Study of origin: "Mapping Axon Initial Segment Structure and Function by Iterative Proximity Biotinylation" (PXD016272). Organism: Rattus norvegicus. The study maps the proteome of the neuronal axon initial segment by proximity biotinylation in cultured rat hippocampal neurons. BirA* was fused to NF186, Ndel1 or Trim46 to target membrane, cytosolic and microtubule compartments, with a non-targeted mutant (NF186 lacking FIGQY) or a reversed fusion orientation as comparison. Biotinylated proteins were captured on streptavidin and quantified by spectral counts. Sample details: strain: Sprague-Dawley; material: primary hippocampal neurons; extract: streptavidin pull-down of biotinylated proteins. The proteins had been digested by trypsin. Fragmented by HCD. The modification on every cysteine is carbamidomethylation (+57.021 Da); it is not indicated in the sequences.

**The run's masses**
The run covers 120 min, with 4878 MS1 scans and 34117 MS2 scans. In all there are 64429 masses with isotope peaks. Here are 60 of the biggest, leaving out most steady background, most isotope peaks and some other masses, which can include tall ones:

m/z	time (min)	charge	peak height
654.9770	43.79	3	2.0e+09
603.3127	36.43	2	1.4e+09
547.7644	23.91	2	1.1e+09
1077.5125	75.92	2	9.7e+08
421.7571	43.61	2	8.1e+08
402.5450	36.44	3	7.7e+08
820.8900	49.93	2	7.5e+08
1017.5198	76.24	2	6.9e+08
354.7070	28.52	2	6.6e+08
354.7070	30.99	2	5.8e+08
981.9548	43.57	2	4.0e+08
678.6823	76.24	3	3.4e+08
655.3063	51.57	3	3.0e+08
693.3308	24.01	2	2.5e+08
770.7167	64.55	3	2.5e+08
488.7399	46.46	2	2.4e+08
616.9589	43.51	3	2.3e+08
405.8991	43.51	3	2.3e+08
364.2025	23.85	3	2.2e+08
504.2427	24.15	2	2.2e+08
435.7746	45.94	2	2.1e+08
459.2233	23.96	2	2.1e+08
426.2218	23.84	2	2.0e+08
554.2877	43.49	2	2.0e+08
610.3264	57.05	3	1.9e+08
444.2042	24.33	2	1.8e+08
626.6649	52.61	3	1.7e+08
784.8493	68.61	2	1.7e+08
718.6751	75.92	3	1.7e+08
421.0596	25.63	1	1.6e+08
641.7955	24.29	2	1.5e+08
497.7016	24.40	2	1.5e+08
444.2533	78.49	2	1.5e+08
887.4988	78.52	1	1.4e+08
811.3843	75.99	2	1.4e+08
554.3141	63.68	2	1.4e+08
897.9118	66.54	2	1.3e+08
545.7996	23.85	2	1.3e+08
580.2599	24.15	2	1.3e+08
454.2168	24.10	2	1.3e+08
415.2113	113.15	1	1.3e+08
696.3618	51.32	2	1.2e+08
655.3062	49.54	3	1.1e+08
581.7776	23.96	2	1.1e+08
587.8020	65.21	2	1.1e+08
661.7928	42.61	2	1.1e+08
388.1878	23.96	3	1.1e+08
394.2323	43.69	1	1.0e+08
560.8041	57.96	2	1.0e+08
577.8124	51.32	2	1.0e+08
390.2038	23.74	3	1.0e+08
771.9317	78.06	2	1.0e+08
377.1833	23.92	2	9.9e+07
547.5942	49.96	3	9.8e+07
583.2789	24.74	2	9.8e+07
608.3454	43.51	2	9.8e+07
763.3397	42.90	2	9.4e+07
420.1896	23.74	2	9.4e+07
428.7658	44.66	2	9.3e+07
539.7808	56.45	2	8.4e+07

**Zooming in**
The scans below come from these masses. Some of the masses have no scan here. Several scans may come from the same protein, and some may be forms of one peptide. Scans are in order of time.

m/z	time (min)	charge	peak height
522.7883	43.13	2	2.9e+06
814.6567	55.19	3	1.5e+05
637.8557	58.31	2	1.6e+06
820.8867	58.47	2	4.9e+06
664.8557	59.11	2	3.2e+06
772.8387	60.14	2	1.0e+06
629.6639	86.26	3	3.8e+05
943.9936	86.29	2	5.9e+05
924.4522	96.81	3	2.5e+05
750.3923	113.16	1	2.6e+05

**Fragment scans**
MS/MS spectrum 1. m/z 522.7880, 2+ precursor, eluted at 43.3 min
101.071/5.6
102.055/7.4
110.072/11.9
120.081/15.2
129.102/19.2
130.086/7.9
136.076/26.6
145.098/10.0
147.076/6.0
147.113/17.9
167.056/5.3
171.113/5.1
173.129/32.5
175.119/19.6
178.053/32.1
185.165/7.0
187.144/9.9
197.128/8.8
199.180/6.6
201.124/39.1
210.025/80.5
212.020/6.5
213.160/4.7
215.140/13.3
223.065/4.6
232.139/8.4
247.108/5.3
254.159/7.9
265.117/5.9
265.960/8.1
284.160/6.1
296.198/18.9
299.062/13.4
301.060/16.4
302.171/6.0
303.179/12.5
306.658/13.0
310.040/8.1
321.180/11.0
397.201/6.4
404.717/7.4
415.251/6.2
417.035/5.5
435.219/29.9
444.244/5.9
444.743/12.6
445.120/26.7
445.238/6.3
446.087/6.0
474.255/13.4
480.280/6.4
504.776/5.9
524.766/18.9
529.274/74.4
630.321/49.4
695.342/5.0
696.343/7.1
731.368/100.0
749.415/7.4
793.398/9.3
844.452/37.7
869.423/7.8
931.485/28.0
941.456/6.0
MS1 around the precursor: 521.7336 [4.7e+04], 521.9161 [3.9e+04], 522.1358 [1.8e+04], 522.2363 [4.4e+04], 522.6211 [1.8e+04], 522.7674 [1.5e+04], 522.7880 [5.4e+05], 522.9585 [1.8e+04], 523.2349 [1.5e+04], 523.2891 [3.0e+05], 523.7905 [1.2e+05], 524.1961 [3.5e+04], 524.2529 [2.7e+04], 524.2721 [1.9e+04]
Proposed sequence: LSITTPEQR
How sure: 99%
Source protein: Coxsackievirus and adenovirus receptor homolog (Cxadr, Q9R066)
Ions assigned: y6 at 731.368, y4 at 529.274, y5 at 630.321, b2 at 201.124, y7 at 844.452, a2 at 173.129, y8 at 931.485, y1 at 175.119, b3-18 at 296.198, internal IT at 215.140, y5-18^2 at 306.658, y2 at 303.179, internal IT-28 at 187.144, internal IT-18 at 197.128, imm(E) at 102.055, b4 at 415.251, internal SIT-18 at 284.160, internal SIT at 302.171, imm(Q) at 101.071

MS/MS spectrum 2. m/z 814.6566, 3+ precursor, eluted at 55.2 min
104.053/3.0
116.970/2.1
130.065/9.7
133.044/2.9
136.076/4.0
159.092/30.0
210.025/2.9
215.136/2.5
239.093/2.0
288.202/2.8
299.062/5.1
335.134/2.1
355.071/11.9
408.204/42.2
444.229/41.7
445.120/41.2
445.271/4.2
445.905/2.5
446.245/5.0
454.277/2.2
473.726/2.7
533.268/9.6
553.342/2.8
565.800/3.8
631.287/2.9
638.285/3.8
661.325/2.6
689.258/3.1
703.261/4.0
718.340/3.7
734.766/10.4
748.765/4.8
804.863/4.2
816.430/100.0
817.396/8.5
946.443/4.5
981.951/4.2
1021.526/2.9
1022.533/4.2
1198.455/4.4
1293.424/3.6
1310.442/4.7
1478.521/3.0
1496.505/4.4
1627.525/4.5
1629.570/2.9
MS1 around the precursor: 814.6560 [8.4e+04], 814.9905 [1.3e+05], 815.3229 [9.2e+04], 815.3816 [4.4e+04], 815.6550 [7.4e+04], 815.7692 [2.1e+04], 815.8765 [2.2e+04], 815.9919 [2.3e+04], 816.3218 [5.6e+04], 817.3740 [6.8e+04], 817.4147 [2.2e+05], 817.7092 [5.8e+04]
Proposed sequence: ECSEFGHSDTCWMPGQSSPSR
How sure: 90%
Source protein: Protocadherin 1 (Pcdh1, A0A8I5XVV3)
Ions assigned: y8^2 at 408.204, imm(W) at 159.092, y5 at 533.268, b12^2 at 748.765, b11 at 1310.442, y9 at 946.443, b12 at 1496.505, y7 at 718.340, imm(M) at 104.053, b12-18 at 1478.521, imm(C(cam)) at 133.044, y9^2 at 473.726, y6 at 661.325

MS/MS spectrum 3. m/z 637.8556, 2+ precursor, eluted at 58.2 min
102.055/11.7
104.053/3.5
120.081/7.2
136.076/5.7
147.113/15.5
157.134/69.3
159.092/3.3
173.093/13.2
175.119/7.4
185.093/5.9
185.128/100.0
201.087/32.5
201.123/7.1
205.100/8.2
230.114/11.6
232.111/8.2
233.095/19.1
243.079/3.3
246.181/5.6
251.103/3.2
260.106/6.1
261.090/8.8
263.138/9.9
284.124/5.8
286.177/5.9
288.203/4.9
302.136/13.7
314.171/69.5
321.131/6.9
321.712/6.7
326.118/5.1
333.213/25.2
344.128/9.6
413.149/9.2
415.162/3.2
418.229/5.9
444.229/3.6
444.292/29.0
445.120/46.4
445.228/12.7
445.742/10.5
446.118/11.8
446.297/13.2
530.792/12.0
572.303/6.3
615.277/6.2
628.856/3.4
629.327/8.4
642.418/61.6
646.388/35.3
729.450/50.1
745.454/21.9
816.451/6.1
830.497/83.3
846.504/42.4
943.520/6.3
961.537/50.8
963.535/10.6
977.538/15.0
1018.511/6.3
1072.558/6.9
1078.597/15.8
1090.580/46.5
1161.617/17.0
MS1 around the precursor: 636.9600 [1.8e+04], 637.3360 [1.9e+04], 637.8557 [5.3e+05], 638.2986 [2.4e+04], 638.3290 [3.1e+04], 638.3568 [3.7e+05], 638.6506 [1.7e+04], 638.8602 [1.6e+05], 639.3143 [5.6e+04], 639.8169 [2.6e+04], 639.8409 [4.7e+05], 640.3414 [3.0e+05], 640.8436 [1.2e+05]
Proposed sequence: LAEMTSPVISVK
How sure: 99%
Source protein: Coxsackievirus and adenovirus receptor homolog (Cxadr, Q9R066)
Ions assigned: b2 at 185.128, y8 at 830.497, b3 at 314.171, a2 at 157.134, y6 at 642.418, y9 at 961.537, y7 at 729.450, y10 at 1090.580, internal AE at 201.087, y3 at 333.213, internal MT at 233.095, y11 at 1161.617, y1 at 147.113, internal AE-28 at 173.093, y4 at 446.297, imm(E) at 102.055, internal EM at 261.090, internal MT-28 at 205.100, internal IS at 201.123, y6^2 at 321.712, y11-18^2 at 572.303, y9-18 at 943.520, b6-18 at 615.277, internal SP at 185.093, a3 at 286.177, y2 at 246.181, imm(M) at 104.053, prec-18^2 at 628.856, internal EM-18 at 243.079

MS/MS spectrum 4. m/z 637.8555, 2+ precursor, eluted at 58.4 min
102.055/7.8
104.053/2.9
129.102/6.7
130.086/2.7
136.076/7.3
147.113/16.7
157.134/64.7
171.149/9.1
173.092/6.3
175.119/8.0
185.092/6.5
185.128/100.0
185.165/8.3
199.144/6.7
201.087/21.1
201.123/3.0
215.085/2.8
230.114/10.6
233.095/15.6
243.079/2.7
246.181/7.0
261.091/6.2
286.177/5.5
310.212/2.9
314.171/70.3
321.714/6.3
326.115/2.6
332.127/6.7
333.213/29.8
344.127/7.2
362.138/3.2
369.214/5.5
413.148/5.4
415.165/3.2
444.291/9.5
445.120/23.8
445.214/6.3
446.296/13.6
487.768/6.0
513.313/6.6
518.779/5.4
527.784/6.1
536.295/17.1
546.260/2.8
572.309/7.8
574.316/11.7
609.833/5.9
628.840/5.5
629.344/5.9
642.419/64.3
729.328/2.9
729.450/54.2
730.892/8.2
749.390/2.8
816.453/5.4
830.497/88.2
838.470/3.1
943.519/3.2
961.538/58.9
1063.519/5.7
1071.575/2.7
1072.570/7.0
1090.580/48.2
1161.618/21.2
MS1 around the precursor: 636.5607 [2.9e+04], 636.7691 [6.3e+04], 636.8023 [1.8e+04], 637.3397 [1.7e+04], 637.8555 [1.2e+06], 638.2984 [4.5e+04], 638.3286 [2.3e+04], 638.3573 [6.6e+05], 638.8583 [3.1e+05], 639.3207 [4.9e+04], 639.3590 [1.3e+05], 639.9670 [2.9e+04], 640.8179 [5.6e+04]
The same precursor as scan 3 and at about the same time. Recurring here: scan 3's y4, y6, y6^2, y7, y8, y9, y10 and y11.
Proposed sequence: LAEMTSPVISVK
How sure: 99%
Source protein: Coxsackievirus and adenovirus receptor homolog (Cxadr, Q9R066)
Ions assigned: b2 at 185.128, y8 at 830.497, b3 at 314.171, a2 at 157.134, y6 at 642.419, y9 at 961.538, y7 at 729.450, y10 at 1090.580, y3 at 333.213, y11 at 1161.618, internal AE at 201.087, y1 at 147.113, internal MT at 233.095, y4 at 446.296, y11-18^2 at 572.309, imm(E) at 102.055, internal EMT-18 at 344.127, y10-18 at 1072.570, y2 at 246.181, internal AEM at 332.127, y1-18 at 129.102, internal SP at 185.092, b4 at 445.214, y6^2 at 321.714, internal AE-28 at 173.092, internal EM at 261.091, prec-17^2 at 629.344, a3 at 286.177, internal EMT at 362.138, internal IS at 201.123, internal PVI at 310.212, imm(M) at 104.053, internal MT-18 at 215.085, b5 at 546.260, internal EM-18 at 243.079, y1-17 at 130.086

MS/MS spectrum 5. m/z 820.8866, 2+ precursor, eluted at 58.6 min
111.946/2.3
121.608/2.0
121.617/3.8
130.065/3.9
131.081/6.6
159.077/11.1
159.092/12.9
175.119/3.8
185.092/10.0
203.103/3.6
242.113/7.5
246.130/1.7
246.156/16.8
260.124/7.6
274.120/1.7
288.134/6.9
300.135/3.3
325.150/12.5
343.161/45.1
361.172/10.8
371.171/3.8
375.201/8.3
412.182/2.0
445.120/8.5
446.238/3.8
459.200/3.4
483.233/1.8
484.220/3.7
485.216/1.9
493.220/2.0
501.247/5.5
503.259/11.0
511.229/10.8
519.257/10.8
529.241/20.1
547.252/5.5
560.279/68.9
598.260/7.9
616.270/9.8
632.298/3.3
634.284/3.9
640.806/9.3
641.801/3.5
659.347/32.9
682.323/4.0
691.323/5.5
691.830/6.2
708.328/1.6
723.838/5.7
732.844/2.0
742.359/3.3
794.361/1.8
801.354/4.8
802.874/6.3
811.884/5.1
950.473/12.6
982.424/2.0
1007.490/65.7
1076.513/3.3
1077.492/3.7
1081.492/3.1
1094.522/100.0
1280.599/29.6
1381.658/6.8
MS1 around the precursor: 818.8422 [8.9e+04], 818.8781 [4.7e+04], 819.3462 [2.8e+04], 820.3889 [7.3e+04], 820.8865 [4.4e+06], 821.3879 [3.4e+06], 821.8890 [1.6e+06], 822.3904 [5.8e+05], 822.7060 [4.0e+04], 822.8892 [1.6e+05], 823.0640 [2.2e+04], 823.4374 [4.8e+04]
Proposed sequence: unidentified

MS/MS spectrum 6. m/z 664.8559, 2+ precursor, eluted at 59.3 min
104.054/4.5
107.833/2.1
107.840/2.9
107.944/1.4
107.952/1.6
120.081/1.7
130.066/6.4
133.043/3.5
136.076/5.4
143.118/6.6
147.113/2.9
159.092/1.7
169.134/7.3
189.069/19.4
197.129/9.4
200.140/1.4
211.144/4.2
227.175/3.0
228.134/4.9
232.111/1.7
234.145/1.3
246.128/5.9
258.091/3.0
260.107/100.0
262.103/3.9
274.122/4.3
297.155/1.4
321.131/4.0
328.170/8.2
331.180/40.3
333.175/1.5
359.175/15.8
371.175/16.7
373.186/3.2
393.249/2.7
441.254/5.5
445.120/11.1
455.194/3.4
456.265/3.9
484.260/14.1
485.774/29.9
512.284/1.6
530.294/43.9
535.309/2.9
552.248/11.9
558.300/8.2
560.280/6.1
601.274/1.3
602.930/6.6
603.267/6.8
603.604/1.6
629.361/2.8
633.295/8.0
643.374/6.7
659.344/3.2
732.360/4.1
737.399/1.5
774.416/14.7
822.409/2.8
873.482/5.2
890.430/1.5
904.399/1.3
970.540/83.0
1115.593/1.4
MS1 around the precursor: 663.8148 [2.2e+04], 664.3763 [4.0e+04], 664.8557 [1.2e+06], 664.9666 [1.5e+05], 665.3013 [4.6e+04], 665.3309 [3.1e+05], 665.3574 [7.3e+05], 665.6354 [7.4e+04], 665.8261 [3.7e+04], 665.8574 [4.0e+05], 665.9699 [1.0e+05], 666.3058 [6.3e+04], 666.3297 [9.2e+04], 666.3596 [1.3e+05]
Proposed sequence: MGAVPVMIPAQSK
How sure: 99%
Source protein: Coxsackievirus and adenovirus receptor homolog (Cxadr, Q9R066)
Ions assigned: b3 at 260.107, y9 at 970.540, y5 at 530.294, a4 at 331.180, y9^2 at 485.774, b2 at 189.069, b4 at 359.175, y7 at 774.416, internal VP at 197.129, internal PVM at 328.170, internal VP-28 at 169.134, y6 at 643.374, internal PVMI at 441.254, y8 at 873.482, internal GAV at 228.134, imm(M) at 104.054, internal IP at 211.144, y1 at 147.113, y10^2 at 535.309, a3 at 232.111, y5-18 at 512.284, internal PAQ at 297.155, y2 at 234.145

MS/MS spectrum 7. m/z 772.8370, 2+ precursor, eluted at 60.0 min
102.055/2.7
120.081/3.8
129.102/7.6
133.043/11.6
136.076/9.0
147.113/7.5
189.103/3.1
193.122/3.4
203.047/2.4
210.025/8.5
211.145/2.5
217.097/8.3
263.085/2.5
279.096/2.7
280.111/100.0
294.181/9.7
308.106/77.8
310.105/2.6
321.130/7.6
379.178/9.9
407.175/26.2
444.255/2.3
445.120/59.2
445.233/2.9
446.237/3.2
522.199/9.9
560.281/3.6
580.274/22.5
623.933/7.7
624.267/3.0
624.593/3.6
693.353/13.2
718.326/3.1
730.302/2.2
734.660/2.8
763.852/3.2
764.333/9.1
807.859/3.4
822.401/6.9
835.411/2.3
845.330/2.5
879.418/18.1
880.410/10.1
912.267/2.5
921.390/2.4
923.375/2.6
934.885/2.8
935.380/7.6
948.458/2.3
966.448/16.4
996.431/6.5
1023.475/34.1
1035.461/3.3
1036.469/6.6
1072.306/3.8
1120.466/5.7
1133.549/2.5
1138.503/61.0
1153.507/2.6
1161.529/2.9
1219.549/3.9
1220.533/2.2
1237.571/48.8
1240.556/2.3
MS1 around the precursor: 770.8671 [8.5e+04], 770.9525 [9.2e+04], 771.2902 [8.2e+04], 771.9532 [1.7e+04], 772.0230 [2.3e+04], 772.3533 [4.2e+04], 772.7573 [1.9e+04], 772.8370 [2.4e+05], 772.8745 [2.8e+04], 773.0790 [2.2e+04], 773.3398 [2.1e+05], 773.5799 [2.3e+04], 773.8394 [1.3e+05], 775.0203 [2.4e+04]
Proposed sequence: CFVDGSGEIGNDFK
How sure: 99%
Source protein: Coxsackievirus and adenovirus receptor homolog (Cxadr, Q9R066)
Ions assigned: a2 at 280.111, b2 at 308.106, y11 at 1138.503, y12 at 1237.571, y10 at 1023.475, b3 at 407.175, y5 at 580.274, y8 at 879.418, y9 at 966.448, y6 at 693.353, a1 at 133.043, a3 at 379.178, b4 at 522.199, y2 at 294.181, prec-17^2 at 764.333, y1-18 at 129.102, y1 at 147.113, y7 at 822.401, y12-18 at 1219.549, imm(F) at 120.081, imm(E) at 102.055, y12-17 at 1220.533

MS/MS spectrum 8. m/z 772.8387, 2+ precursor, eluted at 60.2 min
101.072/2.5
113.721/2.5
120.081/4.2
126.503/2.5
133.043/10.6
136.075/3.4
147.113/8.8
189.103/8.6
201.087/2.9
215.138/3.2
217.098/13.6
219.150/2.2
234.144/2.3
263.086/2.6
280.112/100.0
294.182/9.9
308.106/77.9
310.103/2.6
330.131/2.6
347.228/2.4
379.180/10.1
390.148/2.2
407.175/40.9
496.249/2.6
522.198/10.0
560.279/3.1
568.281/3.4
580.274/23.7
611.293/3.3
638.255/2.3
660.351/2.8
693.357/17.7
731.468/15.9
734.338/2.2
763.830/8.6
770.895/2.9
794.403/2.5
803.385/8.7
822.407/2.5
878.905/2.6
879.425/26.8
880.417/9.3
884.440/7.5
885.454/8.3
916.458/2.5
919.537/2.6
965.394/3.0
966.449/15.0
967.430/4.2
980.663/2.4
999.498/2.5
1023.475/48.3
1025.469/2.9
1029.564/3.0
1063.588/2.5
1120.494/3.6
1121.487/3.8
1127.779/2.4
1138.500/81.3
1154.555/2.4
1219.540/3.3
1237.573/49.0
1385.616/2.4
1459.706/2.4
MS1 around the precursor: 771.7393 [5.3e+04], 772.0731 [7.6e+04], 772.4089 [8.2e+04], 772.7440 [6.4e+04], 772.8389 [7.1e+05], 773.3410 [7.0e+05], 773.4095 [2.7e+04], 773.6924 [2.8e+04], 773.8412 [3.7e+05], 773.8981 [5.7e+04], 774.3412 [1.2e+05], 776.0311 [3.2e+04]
Same precursor as scan 7 and at about the same time. Shared peaks include that scan's y5, y6, y7, y8, y9, y10, y11 and y12.
Proposed sequence: CFVDGSGEIGNDFK
How sure: 99%
Source protein: Coxsackievirus and adenovirus receptor homolog (Cxadr, Q9R066)
Ions assigned: a2 at 280.112, y11 at 1138.500, b2 at 308.106, y12 at 1237.573, y10 at 1023.475, b3 at 407.175, y8 at 879.425, y5 at 580.274, y6 at 693.357, y9 at 966.449, a1 at 133.043, a3 at 379.180, b4 at 522.198, y2 at 294.182, y1 at 147.113, prec-18^2 at 763.830, imm(F) at 120.081, y11-17 at 1121.487, y11-18 at 1120.494, b9 at 965.394, y7 at 822.407

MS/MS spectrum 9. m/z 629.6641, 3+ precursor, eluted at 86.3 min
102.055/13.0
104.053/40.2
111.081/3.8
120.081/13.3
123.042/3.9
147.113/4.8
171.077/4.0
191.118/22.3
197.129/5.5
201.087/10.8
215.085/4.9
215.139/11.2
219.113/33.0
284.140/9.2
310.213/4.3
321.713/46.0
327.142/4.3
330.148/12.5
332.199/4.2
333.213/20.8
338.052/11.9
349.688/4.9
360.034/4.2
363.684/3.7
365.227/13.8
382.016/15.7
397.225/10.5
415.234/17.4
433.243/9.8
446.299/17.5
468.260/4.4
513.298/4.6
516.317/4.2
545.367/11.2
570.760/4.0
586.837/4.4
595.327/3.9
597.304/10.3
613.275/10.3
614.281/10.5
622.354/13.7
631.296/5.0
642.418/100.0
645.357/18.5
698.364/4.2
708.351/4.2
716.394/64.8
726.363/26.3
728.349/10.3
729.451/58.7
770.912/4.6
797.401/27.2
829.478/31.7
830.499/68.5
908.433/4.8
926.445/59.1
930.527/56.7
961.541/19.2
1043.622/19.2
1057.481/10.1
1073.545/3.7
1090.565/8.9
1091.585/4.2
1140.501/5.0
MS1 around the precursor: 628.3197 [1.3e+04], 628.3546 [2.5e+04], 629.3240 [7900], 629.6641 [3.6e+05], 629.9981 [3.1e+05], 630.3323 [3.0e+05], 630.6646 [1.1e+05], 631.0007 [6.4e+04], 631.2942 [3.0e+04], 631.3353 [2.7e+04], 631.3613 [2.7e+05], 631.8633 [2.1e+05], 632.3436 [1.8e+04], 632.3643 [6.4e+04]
Against scan 3, this peptide measures about 612.27 Da heavier. Recurring here: scan 3's y1, y3, y4, y6, y6^2, y7, y8 and y9. Shifted by that mass: scan 3's b2 to 797.401 (b7 here), b3 to 926.445 (b8 here).
Proposed sequence: MPTPWLAEMTSPVISVK
How sure: 99%
Source protein: Coxsackievirus and adenovirus receptor homolog (Cxadr, Q9R066)
Ions assigned: y6 at 642.418, y8 at 830.499, b8 at 926.445, y7 at 729.451, y6^2 at 321.713, imm(M) at 104.053, b7 at 797.401, b6 at 726.363, y3 at 333.213, y9 at 961.541, y4 at 446.299, y7^2 at 365.227, imm(E) at 102.055, b3 at 330.148, y5 at 545.367, y4-17^2 at 215.139, internal AE at 201.087, internal PWL at 397.225, b5 at 613.275, internal PWLAE at 597.304, b9 at 1057.481, internal PW at 284.140, internal PV at 197.129, b8-18 at 908.433, y1 at 147.113, y14-17^2 at 770.912, internal PWLA at 468.260, internal PVI at 310.213, b6-18 at 708.351, internal PTPWL at 595.327, y10-17 at 1073.545

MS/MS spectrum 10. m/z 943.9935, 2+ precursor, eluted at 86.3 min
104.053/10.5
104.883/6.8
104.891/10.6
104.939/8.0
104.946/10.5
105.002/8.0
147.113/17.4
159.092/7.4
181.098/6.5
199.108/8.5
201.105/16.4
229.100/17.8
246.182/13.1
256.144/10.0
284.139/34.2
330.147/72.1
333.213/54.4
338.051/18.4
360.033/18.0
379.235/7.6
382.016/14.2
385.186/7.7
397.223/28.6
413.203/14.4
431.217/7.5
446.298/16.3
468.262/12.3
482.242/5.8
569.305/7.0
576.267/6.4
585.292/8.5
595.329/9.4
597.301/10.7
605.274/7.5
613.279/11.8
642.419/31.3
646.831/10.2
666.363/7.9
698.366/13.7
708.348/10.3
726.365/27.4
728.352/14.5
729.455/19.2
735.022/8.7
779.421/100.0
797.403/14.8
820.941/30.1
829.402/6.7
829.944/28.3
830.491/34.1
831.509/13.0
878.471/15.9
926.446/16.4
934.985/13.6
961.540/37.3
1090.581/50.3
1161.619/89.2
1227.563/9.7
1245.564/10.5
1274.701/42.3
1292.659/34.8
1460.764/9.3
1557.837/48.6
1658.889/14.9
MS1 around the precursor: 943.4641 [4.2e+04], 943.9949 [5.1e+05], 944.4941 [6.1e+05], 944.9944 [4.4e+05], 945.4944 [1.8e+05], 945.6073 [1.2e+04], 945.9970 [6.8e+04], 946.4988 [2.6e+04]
The same neutral mass as scan 9, at another charge and at about the same time. Shared peaks include that scan's b8, y1, y3, y4, y6, y7, y8 and y9.
Proposed sequence: MPTPWLAEMTSPVISVK
How sure: 99%
Source protein: Coxsackievirus and adenovirus receptor homolog (Cxadr, Q9R066)
Ions assigned: y14^2 at 779.421, y11 at 1161.619, b3 at 330.147, y3 at 333.213, y10 at 1090.581, y14 at 1557.837, y12 at 1274.701, y9 at 961.540, internal PW at 284.139, y8 at 830.491, y6 at 642.419, y15-18^2 at 820.941, internal PWL at 397.223, y15^2 at 829.944, b6 at 726.365, y7 at 729.455, b2 at 229.100, y1 at 147.113, b8 at 926.446, a2 at 201.105, y4 at 446.298, y16^2 at 878.471, y15 at 1658.889, b7 at 797.403, a6 at 698.366, prec-18^2 at 934.985, y2 at 246.182, internal PWLA at 468.262, b5 at 613.279, internal PWLAE at 597.301, b11 at 1245.564, imm(M) at 104.053, b6-18 at 708.348, internal PW-28 at 256.144, b11-18 at 1227.563, internal PT at 199.108, internal PTPWLA at 666.363, internal TPW at 385.186, imm(W) at 159.092, internal PT-18 at 181.098, internal PTPW at 482.242

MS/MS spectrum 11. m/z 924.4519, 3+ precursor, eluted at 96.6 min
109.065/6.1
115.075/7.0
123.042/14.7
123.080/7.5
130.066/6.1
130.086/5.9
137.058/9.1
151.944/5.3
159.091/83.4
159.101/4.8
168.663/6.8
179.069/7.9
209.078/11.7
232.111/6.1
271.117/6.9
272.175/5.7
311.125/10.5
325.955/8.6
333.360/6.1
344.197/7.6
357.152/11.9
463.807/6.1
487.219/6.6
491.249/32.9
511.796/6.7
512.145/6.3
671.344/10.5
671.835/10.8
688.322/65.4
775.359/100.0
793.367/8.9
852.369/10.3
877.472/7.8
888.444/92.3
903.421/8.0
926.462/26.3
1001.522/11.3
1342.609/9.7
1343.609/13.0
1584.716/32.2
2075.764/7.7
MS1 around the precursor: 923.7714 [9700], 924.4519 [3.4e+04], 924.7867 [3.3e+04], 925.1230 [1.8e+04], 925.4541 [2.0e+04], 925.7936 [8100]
Proposed sequence: FTLEPEDQGPLDIEWLISPSDNQK
How sure: 90%
Source protein: Coxsackievirus and adenovirus receptor homolog (Cxadr, Q9R066)
Ions assigned: y7 at 775.359, y8 at 888.444, imm(W) at 159.091, y6 at 688.322, b4 at 491.249, b14 at 1584.716, b12 13C at 1343.609, y9 at 1001.522, b12 at 1342.609, b3-18 at 344.197, y4-17 at 487.219, y1-17 at 130.086

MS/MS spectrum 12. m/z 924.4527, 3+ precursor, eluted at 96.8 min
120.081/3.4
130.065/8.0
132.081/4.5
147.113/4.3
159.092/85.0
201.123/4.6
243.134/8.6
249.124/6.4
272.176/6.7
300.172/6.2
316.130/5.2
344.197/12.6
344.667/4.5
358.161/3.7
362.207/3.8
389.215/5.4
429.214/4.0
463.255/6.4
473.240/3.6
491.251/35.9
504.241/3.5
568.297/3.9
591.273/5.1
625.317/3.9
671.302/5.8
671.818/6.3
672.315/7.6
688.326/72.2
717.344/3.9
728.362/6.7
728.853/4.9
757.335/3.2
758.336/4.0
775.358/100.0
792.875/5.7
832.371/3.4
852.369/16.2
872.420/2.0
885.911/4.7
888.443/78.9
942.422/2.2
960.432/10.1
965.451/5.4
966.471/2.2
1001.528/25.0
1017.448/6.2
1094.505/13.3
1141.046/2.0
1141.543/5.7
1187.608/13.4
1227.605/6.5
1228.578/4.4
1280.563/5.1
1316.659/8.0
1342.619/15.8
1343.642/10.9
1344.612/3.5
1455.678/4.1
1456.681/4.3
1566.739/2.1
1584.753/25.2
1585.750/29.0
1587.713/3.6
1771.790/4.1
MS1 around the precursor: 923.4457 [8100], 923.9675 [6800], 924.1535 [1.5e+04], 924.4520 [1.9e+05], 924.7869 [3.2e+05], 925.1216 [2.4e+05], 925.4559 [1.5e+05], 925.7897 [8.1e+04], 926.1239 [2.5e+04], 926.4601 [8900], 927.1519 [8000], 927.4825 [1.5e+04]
The same precursor as scan 11 and at about the same time. The peaks in common include that scan's b4, b12, y6, y7, y8 and y9.
Proposed sequence: FTLEPEDQGPLDIEWLISPSDNQK
How sure: 99%
Source protein: Coxsackievirus and adenovirus receptor homolog (Cxadr, Q9R066)
Ions assigned: y7 at 775.358, imm(W) at 159.092, y8 at 888.443, y6 at 688.326, b4 at 491.251, b14 13C at 1585.750, b14 at 1584.753, y9 at 1001.528, b12 at 1342.619, y10 at 1187.608, b3-18 at 344.197, b8 at 960.432, internal LE at 243.134, y11 at 1316.659, internal WL-28 at 272.176, a4 at 463.255, b2 at 249.124, internal WL at 300.172, b9 at 1017.448, y6-17 at 671.302, y3 at 389.215, internal EW at 316.130, y5 at 591.273, internal IS at 201.123, y6^2 at 344.667, y1 at 147.113, y7-17 at 758.336, internal IEW at 429.214, b6 at 717.344, internal PLDIE at 568.297, b3 at 362.207, internal DIE at 358.161, b4-18 at 473.240, y4 at 504.241, imm(F) at 120.081, b7 at 832.371, b8-18 at 942.422, b14-18 at 1566.739, y20^2 at 1141.046

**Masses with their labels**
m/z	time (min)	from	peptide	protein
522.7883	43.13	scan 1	LSITTPEQR	Cxadr
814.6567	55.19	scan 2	ECSEFGHSDTCWMPGQSSPSR	Pcdh1
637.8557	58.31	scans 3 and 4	LAEMTSPVISVK	Cxadr
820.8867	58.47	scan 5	unlabelled	-
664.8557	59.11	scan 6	MGAVPVMIPAQSK	Cxadr
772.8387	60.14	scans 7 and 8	CFVDGSGEIGNDFK	Cxadr
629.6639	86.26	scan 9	MPTPWLAEMTSPVISVK	Cxadr
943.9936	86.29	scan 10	MPTPWLAEMTSPVISVK	Cxadr
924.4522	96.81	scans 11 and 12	FTLEPEDQGPLDIEWLISPSDNQK	Cxadr
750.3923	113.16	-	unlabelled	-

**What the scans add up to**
- Scans 1, 3, 4, 6, 7, 8, 9, 10, 11 and 12: 6 peptides of Coxsackievirus and adenovirus receptor homolog (Cxadr, Q9R066). These scans cover residues 20-28, 43-66, 146-159, 184-200 and 348-360 of its 365 residues.